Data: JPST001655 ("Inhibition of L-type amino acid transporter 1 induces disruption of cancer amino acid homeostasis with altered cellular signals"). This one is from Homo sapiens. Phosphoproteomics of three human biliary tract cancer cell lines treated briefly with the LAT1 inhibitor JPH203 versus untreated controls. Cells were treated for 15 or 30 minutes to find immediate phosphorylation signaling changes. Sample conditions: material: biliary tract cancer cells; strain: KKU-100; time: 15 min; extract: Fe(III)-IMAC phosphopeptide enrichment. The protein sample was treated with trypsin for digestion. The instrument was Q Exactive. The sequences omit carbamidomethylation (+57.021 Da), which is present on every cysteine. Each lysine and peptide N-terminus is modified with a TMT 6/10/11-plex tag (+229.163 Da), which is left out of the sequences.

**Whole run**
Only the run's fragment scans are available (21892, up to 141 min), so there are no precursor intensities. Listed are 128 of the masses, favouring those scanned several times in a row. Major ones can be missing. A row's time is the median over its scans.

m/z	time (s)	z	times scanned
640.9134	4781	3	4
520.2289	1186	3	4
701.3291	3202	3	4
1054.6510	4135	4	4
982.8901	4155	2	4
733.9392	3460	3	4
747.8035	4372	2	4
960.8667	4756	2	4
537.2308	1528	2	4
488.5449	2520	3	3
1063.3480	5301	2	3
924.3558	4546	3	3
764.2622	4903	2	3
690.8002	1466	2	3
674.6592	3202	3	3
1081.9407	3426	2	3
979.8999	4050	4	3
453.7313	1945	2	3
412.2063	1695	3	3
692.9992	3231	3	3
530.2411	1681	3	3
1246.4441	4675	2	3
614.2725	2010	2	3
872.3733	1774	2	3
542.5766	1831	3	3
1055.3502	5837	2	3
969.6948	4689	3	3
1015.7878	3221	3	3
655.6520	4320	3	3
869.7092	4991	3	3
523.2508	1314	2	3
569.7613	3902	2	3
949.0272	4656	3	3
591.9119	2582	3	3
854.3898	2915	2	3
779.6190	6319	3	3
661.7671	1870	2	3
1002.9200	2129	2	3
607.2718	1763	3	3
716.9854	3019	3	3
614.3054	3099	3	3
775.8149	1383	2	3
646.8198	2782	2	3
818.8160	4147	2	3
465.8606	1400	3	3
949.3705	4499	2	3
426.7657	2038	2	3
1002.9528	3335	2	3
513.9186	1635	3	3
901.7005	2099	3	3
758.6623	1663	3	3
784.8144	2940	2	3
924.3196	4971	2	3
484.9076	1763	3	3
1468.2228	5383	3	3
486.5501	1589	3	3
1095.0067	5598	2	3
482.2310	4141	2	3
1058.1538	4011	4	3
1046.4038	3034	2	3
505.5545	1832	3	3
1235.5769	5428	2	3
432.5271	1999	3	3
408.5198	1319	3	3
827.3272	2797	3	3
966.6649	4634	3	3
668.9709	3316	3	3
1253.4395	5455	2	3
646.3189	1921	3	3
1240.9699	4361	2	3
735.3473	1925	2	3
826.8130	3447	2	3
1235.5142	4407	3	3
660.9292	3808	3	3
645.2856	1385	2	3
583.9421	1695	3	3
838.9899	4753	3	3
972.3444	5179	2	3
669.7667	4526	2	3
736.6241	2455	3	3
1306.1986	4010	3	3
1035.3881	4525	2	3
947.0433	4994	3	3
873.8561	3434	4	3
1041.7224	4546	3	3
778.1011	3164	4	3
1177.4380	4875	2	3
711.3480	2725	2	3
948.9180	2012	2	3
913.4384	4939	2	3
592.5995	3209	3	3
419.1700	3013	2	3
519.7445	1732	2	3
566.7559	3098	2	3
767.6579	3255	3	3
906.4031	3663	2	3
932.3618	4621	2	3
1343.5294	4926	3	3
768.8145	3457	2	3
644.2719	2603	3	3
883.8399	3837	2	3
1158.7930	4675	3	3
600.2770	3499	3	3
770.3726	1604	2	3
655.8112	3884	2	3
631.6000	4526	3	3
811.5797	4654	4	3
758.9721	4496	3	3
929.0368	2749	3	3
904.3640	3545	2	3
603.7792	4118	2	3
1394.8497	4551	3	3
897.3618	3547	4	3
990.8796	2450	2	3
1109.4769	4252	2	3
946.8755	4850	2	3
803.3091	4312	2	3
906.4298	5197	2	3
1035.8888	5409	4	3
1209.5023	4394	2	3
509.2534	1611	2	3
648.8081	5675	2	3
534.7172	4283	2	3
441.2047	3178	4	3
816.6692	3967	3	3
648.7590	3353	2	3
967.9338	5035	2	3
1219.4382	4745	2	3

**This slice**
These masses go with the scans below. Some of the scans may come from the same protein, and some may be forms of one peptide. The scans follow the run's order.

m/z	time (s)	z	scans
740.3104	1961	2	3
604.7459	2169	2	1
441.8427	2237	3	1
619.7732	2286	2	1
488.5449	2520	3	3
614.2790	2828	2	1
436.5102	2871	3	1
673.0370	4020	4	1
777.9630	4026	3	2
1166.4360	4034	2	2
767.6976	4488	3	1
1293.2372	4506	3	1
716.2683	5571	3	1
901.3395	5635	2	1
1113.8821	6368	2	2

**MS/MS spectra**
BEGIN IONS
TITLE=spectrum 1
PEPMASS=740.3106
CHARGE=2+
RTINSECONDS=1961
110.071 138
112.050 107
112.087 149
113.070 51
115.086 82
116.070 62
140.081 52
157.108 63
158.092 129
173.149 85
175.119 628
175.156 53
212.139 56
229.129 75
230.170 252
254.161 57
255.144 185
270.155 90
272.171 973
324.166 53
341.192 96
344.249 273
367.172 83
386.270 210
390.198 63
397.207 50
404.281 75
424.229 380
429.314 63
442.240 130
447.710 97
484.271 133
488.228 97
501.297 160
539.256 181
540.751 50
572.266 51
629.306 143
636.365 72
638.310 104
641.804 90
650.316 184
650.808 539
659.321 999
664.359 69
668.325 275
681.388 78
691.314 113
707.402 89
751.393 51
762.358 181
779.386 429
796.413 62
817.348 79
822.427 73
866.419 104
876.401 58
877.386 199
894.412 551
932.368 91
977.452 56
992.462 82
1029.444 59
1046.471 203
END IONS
Ranking:
- RDYDDM(ox)S(ph)PR: almost certain, 99%
From: Heterogeneous nuclear ribonucleoprotein K (HNRNPK, P61978)
Fragment assignments:
112.087 immonium R-NH3
157.108 y1-H2O+
158.092 y1-NH3+
175.119 y1+
230.170 whole tag
254.161 y2-H2O+
255.144 y2-NH3+
272.171 y2+
341.192 y3-H3PO4+
386.270 b1+
390.198 b4++
447.710 b5++
484.271 b2-NH3+
488.228 y4-H3PO4+
501.297 b2+
636.365 a3+
664.359 b3+
691.314 p-H3PO4++
751.393 a4+
762.358 b4-NH3+
779.386 b4+
866.419 a5+
876.401 b5-H2O+
877.386 b5-NH3+
894.412 b5+
977.452 b6-CH4SO+

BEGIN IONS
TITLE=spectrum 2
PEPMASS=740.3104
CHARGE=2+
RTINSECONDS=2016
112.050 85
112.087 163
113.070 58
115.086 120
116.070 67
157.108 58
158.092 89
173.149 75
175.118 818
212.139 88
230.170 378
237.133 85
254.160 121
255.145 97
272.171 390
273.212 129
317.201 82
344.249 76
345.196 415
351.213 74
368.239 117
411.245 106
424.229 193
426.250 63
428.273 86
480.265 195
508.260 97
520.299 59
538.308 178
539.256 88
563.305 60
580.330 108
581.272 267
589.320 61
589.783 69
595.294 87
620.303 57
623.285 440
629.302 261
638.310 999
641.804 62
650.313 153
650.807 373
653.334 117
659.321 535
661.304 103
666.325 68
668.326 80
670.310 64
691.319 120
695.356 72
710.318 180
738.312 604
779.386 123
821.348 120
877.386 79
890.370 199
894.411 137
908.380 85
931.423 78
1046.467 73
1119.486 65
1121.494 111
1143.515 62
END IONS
Ranking:
- DYDDM(ox)S(ph)PRR: highly likely, 90%
- DYDDM(ox)S(ph)RPR: less likely, 10%
Two adjacent residues could be the other way round.
From: Heterogeneous nuclear ribonucleoprotein K (HNRNPK, P61978)
Fragment assignments under the best match:
112.087 immonium R-NH3
157.108 y1-H2O+
158.092 y1-NH3+
175.118 y1+
230.170 whole tag
317.201 a1+
345.196 b1+
411.245 y3-NH3+
428.273 y3+
480.265 a2+
508.260 b2+
595.294 a3+
623.285 b3+
691.319 p-H3PO4++
710.318 a4+
738.312 b4+
821.348 b5-CH4SO+

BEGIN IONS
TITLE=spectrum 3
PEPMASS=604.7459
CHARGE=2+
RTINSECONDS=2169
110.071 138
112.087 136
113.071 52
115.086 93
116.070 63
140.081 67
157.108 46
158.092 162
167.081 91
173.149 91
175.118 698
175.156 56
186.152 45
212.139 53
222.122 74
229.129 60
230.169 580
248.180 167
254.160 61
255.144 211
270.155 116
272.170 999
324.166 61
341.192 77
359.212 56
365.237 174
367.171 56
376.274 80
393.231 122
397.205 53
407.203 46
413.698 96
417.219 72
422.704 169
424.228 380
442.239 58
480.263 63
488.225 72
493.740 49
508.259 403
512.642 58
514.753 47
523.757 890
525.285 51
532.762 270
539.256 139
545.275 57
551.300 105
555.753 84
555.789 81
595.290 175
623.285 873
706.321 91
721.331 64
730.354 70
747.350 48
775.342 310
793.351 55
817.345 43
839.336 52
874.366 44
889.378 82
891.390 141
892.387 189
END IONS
Relative to scan 1, this peptide measures about 271.13 Da lighter. Recurring here: scan 1's y1+ and y2+. Shifted by that mass: that scan's b3+ to 393.231 (b1+ here), b4+ to 508.259 (b2+ here), b5+ to 623.285 (b3+ here).
Ranking:
- YDDM(ox)S(ph)PR: almost certain, 99%
From: Heterogeneous nuclear ribonucleoprotein K (HNRNPK, P61978)
Fragment assignments:
112.087 immonium R-NH3
157.108 y1-H2O+
158.092 y1-NH3+
175.118 y1+
230.169 whole tag
254.160 y2-H2O+
255.144 y2-NH3+
272.170 y2+
341.192 y3-H3PO4+
365.237 a1+
393.231 b1+
480.263 a2+
488.225 y4-H3PO4+
508.259 b2+
555.753 p-H3PO4++
595.290 a3+
623.285 b3+
706.321 b4-CH4SO+
839.336 b5-H3PO4+

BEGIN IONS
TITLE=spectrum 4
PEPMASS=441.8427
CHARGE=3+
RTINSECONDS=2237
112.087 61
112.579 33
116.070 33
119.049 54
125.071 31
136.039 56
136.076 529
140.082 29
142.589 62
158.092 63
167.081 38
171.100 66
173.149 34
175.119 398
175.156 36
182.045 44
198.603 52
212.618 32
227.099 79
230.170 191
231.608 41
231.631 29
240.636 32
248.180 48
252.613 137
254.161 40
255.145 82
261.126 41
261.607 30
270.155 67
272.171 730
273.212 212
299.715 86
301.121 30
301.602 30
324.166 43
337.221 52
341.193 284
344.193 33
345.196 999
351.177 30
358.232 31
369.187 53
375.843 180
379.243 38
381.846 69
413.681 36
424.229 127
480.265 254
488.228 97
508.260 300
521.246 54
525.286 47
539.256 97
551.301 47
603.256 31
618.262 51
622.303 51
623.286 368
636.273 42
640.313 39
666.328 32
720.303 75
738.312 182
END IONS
Against scan 3, this peptide measures about 115.03 Da heavier. Recurring here: that scan's y1+ and y2+. Moved by the same mass: that scan's b1+ to 508.260 (b2+ here), b2+ to 623.286 (b3+ here), b3+ to 738.312 (b4+ here).
Ranking:
- DYDDM(ox)S(ph)PR: almost certain, 99%
From: Heterogeneous nuclear ribonucleoprotein K (HNRNPK, P61978)
Fragment assignments:
112.087 immonium R-NH3
136.076 immonium Y
158.092 y1-NH3+
171.100 y3-H3PO4++
175.119 y1+
230.170 whole tag
254.161 y2-H2O+
255.145 y2-NH3+
272.171 y2+
341.193 y3-H3PO4+
345.196 b1+
480.265 a2+
488.228 y4-H3PO4+
508.260 b2+
603.256 y5-H3PO4+
623.286 b3+
720.303 b4-H2O+
738.312 b4+

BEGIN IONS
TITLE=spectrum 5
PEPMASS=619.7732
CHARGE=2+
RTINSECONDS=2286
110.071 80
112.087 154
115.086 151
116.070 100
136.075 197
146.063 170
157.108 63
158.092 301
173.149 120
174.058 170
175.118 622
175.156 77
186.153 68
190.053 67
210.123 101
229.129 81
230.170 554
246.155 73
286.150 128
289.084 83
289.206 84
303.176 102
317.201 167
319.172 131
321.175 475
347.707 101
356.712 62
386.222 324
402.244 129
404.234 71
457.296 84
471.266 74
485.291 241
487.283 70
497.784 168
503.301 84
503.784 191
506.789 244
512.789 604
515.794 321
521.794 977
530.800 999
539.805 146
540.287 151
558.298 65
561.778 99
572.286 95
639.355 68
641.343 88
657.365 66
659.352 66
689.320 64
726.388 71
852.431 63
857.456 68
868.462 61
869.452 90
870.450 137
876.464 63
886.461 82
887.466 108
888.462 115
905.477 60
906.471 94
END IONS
Ranking:
- SS(ph)VSS(ph)VGAR: more likely than not, 80%
- SS(ph)VS(ph)SVGAR: less likely, 5%
- SSVS(ph)S(ph)VGAR: less likely, 5%
The peaks do not settle the modification site.
From: FERM domain-containing protein 8 (FRMD8, Q9BZ67) (or a close relative)
Fragment assignments under the best match:
112.087 immonium R-NH3
157.108 y1-H2O+
158.092 y1-NH3+
175.118 y1+
229.129 y2-NH3+
230.170 whole tag
246.155 y2+
286.150 y3-NH3+
289.206 a1+
303.176 y3+
317.201 b1+
386.222 b2-H3PO4+
402.244 y4+
471.266 y5-H3PO4+
485.291 b3-H3PO4+
558.298 y6-H3PO4+
657.365 y7-H3PO4+

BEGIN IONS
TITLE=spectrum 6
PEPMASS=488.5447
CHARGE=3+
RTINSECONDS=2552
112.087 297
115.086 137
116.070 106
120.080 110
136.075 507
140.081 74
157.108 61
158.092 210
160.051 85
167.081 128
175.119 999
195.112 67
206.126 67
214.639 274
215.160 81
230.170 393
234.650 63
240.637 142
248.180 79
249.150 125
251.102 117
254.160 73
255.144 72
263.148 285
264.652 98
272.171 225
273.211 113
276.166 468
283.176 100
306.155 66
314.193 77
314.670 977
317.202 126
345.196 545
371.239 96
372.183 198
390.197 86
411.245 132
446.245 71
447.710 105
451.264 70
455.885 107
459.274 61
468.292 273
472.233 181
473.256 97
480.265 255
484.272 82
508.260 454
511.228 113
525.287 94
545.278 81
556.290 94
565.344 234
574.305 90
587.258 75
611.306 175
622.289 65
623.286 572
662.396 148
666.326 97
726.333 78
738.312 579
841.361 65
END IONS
Compared with scan 2, the neutral mass is about 15.99 Da lighter. Recurring here: scan 2's b1+, b2+, b3+, b4+ and y1+.
Ranking:
- DYDDMS(ph)PRR: almost certain, 99%
From: Heterogeneous nuclear ribonucleoprotein K (HNRNPK, P61978)
Fragment assignments:
112.087 immonium R-NH3
136.075 immonium Y
157.108 y1-H2O+
158.092 y1-NH3+
175.119 y1+
206.126 y3-NH3++
214.639 y3++
230.170 whole tag
249.150 y4-H3PO4++
254.160 int PR
314.193 y2-NH3+
314.670 y5-H3PO4++
317.202 a1+
345.196 b1+
372.183 y6-H3PO4++
411.245 y3-NH3+
455.885 p-H3PO4+++
480.265 a2+
508.260 b2+
511.228 y8-H3PO4++
623.286 b3+
738.312 b4+

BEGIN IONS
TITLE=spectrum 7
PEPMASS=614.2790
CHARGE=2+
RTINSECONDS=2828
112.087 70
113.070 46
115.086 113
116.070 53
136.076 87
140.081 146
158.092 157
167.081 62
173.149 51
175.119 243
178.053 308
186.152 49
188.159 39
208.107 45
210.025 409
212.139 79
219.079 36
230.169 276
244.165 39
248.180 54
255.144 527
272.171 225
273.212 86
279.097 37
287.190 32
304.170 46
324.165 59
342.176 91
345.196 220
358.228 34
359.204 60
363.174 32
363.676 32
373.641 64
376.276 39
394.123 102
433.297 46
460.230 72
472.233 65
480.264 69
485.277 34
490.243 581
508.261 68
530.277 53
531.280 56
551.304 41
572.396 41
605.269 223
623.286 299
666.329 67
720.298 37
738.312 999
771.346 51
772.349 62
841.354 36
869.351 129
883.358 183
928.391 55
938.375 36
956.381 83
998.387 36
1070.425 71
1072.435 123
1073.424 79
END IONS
Relative to scan 4, this peptide measures about 95.96 Da lighter. Recurring here: that scan's b1+, b2+, b3+, b4+, y1+ and y2+.
Ranking:
- DYDDMSPR: almost certain, 99%
From: Heterogeneous nuclear ribonucleoprotein K (HNRNPK, P61978)
Fragment assignments:
112.087 immonium R-NH3
136.076 immonium Y
158.092 y1-NH3+
175.119 y1+
219.079 int MS
230.169 whole tag
255.144 y2-NH3+
272.171 y2+
279.097 int YD
342.176 y3-NH3+
345.196 b1+
359.204 y3+
394.123 int YDD
472.233 y4-H2O+
480.264 a2+
490.243 y4+
508.261 b2+
605.269 y5+
623.286 b3+
720.298 y6+
738.312 b4+
841.354 a5+
869.351 b5+
883.358 y7+
928.391 a6+
938.375 b6-H2O+
956.381 b6+

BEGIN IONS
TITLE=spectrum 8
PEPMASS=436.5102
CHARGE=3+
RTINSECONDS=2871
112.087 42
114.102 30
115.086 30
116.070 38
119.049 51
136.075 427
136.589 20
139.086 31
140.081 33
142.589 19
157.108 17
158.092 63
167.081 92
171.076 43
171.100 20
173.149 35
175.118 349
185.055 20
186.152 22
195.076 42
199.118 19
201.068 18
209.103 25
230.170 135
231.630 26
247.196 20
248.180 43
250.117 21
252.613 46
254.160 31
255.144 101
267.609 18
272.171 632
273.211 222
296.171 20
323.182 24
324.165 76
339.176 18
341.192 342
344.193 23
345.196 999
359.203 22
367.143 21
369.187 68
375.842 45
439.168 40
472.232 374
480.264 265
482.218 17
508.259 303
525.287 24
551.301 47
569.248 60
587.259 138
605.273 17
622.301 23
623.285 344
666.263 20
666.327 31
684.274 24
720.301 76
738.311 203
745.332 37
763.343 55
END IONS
Relative to scan 4, this peptide measures about 16.00 Da lighter. Recurring here: that scan's b1+, b2+, b3+, b4+, y1+ and y2+.
Ranking:
- DYDDMS(ph)PR: almost certain, 99%
From: Heterogeneous nuclear ribonucleoprotein K (HNRNPK, P61978)
Fragment assignments:
112.087 immonium R-NH3
136.075 immonium Y
136.589 y2++
157.108 y1-H2O+
158.092 y1-NH3+
171.100 y3-H3PO4++
175.118 y1+
230.170 whole tag
254.160 y2-H2O+
255.144 y2-NH3+
272.171 y2+
341.192 y3-H3PO4+
345.196 b1+
439.168 y3+
472.232 y4-H3PO4+
480.264 a2+
508.259 b2+
587.259 y5-H3PO4+
605.273 b3-H2O+
623.285 b3+
720.301 b4-H2O+
738.311 b4+

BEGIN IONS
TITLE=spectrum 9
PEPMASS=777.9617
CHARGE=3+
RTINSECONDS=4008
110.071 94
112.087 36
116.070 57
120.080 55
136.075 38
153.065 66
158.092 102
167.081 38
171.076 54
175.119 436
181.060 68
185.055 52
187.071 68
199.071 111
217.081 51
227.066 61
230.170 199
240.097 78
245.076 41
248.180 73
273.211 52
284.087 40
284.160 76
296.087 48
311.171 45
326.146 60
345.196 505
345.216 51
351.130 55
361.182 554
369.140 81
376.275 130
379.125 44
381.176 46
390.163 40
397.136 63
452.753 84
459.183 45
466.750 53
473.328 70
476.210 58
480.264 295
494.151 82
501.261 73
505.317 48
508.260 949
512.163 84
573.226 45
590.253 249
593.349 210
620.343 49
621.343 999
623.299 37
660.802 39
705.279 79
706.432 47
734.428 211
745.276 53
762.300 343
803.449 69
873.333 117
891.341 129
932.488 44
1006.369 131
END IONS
Ranking:
- DYLLS(ph)ES(ph)EDEGDNDGER: almost certain, 99%
From: U3 small nucleolar RNA-associated protein 14 homolog A (UTP14A, Q9BVJ6)
Fragment assignments:
112.087 immonium R-NH3
136.075 immonium Y
158.092 y1-NH3+
175.119 y1+
187.071 int EG
217.081 int ED-CO
227.066 int ED-H2O
230.170 whole tag
245.076 int ED
345.196 b1+
361.182 y3+
459.183 y4-NH3+
476.210 y4+
480.264 a2+
508.260 b2+
573.226 y5-NH3+
590.253 y5+
593.349 a3+
621.343 b3+
705.279 y6+
706.432 a4+
734.428 b4+
745.276 y7-NH3+
762.300 y7+
803.449 b5-H3PO4+
873.333 y8-H2O+
891.341 y8+
932.488 b6-H3PO4+
1006.369 y9+

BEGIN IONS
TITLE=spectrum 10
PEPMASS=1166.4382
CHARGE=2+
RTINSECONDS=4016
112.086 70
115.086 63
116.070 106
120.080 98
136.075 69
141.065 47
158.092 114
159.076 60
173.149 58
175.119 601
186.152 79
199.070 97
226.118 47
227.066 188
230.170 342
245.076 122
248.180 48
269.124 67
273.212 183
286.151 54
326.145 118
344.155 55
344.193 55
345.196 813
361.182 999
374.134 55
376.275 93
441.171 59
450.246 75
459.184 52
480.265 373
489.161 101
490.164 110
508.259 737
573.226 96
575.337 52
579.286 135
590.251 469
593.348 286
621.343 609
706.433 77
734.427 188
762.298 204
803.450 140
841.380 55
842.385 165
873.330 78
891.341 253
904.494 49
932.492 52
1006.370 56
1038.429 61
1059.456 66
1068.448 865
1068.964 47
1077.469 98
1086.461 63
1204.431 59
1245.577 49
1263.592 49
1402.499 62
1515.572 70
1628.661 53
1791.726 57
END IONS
The same neutral mass as scan 9, at another charge and at about the same time. Recurring here: that scan's b3+, b4+, y1+, y3+, y5+, y7+, y8+ and y9+.
Ranking:
- DYLLS(ph)ES(ph)EDEGDNDGER: almost certain, 99%
From: U3 small nucleolar RNA-associated protein 14 homolog A (UTP14A, Q9BVJ6)
Fragment assignments:
112.086 immonium R-NH3
136.075 immonium Y
158.092 y1-NH3+
175.119 y1+
227.066 int ED-H2O
230.170 whole tag
245.076 int ED
286.151 y2-H2O+
344.155 y3-NH3+
345.196 b1+
361.182 y3+
459.184 y4-NH3+
480.265 a2+
508.259 b2+
573.226 y5-NH3+
590.251 y5+
593.348 a3+
621.343 b3+
706.433 a4+
734.427 b4+
762.298 y7+
803.450 b5-H3PO4+
873.330 y8-H2O+
891.341 y8+
932.492 b6-H3PO4+
1006.370 y9+
1204.431 y11-H3PO4+

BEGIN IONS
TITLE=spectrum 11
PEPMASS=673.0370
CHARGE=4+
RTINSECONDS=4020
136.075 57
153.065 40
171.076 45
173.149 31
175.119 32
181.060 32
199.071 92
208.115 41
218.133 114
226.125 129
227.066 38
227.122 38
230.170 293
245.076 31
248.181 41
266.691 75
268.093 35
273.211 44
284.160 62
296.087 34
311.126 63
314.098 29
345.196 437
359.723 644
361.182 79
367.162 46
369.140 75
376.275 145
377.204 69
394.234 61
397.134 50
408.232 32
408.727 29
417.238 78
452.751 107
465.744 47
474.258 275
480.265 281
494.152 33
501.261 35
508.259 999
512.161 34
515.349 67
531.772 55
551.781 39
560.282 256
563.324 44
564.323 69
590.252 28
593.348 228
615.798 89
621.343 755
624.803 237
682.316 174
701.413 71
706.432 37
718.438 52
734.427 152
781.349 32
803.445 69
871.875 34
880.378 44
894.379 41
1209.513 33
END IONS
Relative to scan 9, the neutral mass is about 357.26 Da heavier. Recurring here: scan 9's b1+, b2+, b3+ and b4+. Moved by the same mass: scan 9's y3+ to 718.438 (y4+ here).
Ranking:
- DYLLS(ph)ES(ph)EDEGDNDGERK: almost certain, 99%
From: U3 small nucleolar RNA-associated protein 14 homolog A (UTP14A, Q9BVJ6)
Fragment assignments:
136.075 immonium Y
227.066 int ED-H2O
230.170 whole tag
245.076 int ED
266.691 y2++
345.196 b1+
359.723 y4++
376.275 y1+
408.232 y5-H2O++
408.727 y5-NH3++
417.238 y5++
465.744 y6-NH3++
474.258 y6++
480.265 a2+
508.259 b2+
515.349 y2-NH3+
531.772 y7++
560.282 y8++
593.348 a3+
615.798 y9-H2O++
621.343 b3+
624.803 y9++
682.316 y10++
701.413 y4-NH3+
706.432 a4+
718.438 y4+
734.427 b4+
781.349 y12-H3PO4++
803.445 b5-H3PO4+

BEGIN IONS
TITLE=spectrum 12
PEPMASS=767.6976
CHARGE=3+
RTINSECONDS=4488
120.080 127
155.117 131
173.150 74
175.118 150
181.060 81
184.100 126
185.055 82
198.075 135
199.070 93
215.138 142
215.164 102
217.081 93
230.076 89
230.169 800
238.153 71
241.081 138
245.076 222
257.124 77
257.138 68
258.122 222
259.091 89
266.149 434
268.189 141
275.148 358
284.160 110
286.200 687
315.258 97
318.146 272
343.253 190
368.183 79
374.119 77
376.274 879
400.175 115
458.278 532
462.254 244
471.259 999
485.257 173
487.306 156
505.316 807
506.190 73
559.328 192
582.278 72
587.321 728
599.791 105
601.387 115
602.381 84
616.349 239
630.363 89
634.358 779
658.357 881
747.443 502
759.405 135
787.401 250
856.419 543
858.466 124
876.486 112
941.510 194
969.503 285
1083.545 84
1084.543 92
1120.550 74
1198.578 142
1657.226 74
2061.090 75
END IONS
Ranking:
- IDEAES(ph)LNDEELEEK: almost certain, 99%
From: SWI/SNF-related matrix-associated actin-dependent regulator of chromatin subfamily A member 5 (SMARCA5, O60264)
Fragment assignments:
217.081 int DE-CO
230.076 int ND
230.169 whole tag
241.081 int EE-H2O
245.076 int DE
259.091 int EE
315.258 a1+
343.253 b1+
374.119 int DEE
376.274 y1+
458.278 b2+
487.306 y2-H2O+
505.316 y2+
559.328 a3+
587.321 b3+
616.349 y3-H2O+
630.363 a4+
634.358 y3+
658.357 b4+
747.443 y4+
759.405 a5+
787.401 b5+
856.419 b6-H3PO4+
858.466 y5-H2O+
876.486 y5+
969.503 b7-H3PO4+
1083.545 b8-H3PO4+
1084.543 b8-H3PO4+ 13C
1120.550 y7+
1198.578 b9-H3PO4+

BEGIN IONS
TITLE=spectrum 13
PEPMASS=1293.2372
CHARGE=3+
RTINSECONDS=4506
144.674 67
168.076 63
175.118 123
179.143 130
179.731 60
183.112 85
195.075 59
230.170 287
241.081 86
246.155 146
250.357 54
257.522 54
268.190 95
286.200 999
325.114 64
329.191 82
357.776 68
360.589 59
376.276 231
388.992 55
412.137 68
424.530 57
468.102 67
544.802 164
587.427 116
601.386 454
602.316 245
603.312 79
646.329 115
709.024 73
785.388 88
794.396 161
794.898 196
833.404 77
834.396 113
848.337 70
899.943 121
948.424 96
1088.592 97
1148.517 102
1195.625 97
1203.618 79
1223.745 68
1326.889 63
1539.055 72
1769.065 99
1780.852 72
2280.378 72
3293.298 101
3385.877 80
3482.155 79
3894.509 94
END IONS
Ranking:
- KQEEDDSLS(ph)DAGTYTIET(ph)EAQDTEVEEAR: less likely, 15%
- KQEEDDS(ph)LSDAGTYTIET(ph)EAQDTEVEEAR: less likely, 15%
- KQEEDDSLS(ph)DAGTY(ph)TIETEAQDTEVEEAR: less likely, 10%
- KQEEDDSLS(ph)DAGTYT(ph)IETEAQDTEVEEAR: less likely, 10%
- something else: about even, 50%
The peaks do not settle the modification site.
From: Centrosomal protein of 170 kDa protein B (CEP170B, Q9Y4F5), if the peptide is right
Fragment assignments under the best match:
175.118 y1+
230.170 whole tag
246.155 y2+
544.802 b5++
587.427 b1+
602.316 b6++
603.312 y5+
794.396 b10-H3PO4++
794.898 b10-H3PO4++ 13C
833.404 y7+
948.424 y8+
1088.592 b5+
1203.618 b6+

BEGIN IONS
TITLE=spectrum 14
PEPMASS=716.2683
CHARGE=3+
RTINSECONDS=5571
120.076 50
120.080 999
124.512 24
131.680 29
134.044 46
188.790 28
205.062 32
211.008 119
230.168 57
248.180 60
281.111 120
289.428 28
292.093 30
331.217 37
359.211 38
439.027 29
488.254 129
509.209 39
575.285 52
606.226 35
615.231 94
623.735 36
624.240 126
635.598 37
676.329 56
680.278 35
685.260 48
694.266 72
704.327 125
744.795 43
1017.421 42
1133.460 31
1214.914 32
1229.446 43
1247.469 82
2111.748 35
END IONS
Ranking:
- EESEES(ph)DDDM(ox)GFGLFD: almost certain, 99%
From: Large ribosomal subunit protein P2 (RPLP2, P05387) (or a close relative)
Fragment assignments:
120.080 immonium F
134.044 y1+
205.062 int M(ox)G
230.168 whole tag
281.111 y2+
331.217 a1+
359.211 b1+
488.254 b2+
575.285 b3+
676.329 a4+
704.327 b4+
1017.421 b7-H3PO4+
1247.469 b9-H3PO4+

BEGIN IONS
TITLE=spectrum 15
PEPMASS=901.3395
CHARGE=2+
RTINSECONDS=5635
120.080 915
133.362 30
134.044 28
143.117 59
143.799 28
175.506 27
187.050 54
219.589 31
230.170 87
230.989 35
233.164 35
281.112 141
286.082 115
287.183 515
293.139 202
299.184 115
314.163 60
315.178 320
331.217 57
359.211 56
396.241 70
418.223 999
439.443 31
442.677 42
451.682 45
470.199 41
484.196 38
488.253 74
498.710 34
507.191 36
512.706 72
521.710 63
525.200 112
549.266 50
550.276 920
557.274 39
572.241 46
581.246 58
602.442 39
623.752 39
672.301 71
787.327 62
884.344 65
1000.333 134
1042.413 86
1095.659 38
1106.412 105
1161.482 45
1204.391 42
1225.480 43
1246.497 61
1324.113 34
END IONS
Compared with scan 14, the neutral mass is about 345.12 Da lighter. The peaks in common include scan 14's b1+, b2+, y1+ and y2+.
Ranking:
- EES(ph)DDDM(ox)GFGLFD: almost certain, 99%
From: Large ribosomal subunit protein P2 (RPLP2, P05387) (or a close relative)
Fragment assignments:
120.080 immonium F
134.044 y1+
230.170 whole tag
281.112 y2+
331.217 a1+
359.211 b1+
488.253 b2+
557.274 b3-H3PO4+
672.301 b4-H3PO4+
787.327 b5-H3PO4+
1000.333 b6+
1106.412 b8-H3PO4+
1204.391 b8+

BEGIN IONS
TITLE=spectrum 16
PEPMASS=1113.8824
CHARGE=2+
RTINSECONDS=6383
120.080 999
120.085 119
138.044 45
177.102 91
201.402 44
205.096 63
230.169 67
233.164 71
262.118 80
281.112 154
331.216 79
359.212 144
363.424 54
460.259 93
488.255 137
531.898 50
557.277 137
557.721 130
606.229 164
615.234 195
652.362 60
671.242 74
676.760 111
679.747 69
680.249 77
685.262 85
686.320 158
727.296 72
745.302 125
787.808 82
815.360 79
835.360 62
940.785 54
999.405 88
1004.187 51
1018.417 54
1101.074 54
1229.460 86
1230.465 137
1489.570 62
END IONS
Compared with scan 14, the neutral mass is about 79.97 Da heavier. Shared peaks include that scan's b1+, b2+ and y2+.
Ranking:
- EES(ph)EES(ph)DDDM(ox)GFGLFD: highly likely, 90%
From: Large ribosomal subunit protein P2 (RPLP2, P05387) (or a close relative)
Fragment assignments:
120.080 immonium F
177.102 int GF-CO
205.096 int GF
230.169 whole tag
262.118 int GFG
281.112 y2+
331.216 a1+
359.212 b1+
460.259 a2+
488.255 b2+
557.277 b3-H3PO4+
686.320 b4-H3PO4+
815.360 b5-H3PO4+

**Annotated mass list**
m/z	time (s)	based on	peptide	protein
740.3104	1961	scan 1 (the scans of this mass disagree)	RDYDDM(ox)S(ph)PR	HNRNPK
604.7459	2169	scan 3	YDDM(ox)S(ph)PR	HNRNPK
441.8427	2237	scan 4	DYDDM(ox)S(ph)PR	HNRNPK
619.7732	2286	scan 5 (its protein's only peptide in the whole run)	SS(ph)VSS(ph)VGAR (site uncertain)	FRMD8 (or a close relative) (rests on one peptide)
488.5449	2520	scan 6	DYDDMS(ph)PRR	HNRNPK
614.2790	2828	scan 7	DYDDMSPR	HNRNPK
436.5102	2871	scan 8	DYDDMS(ph)PR	HNRNPK
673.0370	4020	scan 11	DYLLS(ph)ES(ph)EDEGDNDGERK	UTP14A
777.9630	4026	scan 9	DYLLS(ph)ES(ph)EDEGDNDGER	UTP14A
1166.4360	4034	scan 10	DYLLS(ph)ES(ph)EDEGDNDGER	UTP14A
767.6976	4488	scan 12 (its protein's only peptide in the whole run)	IDEAES(ph)LNDEELEEK	SMARCA5 (rests on one peptide)
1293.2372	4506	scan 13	KQEEDDSLS(ph)DAGTYTIET(ph)EAQDTEVEEAR (only a guess)	CEP170B, if the peptide is right
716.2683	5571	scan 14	EESEES(ph)DDDM(ox)GFGLFD	RPLP2 (or a close relative)
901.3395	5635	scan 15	EES(ph)DDDM(ox)GFGLFD	RPLP2 (or a close relative)
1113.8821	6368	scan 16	EES(ph)EES(ph)DDDM(ox)GFGLFD	RPLP2 (or a close relative)

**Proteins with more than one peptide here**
- Scans 1, 2, 3, 4, 6, 7 and 8: 4 peptides of Heterogeneous nuclear ribonucleoprotein K (HNRNPK, P61978). These scans cover residues 278-287 of its 463 residues.
- Scans 9, 10 and 11: 2 peptides of U3 small nucleolar RNA-associated protein 14 homolog A (UTP14A, Q9BVJ6). These scans cover residues 25-42 of its 771 residues.
- Scans 14, 15 and 16: 2 peptides of Large ribosomal subunit protein P2 (RPLP2, P05387). These scans cover residues 100-115 of its 115 residues. Each could also come from a close relative.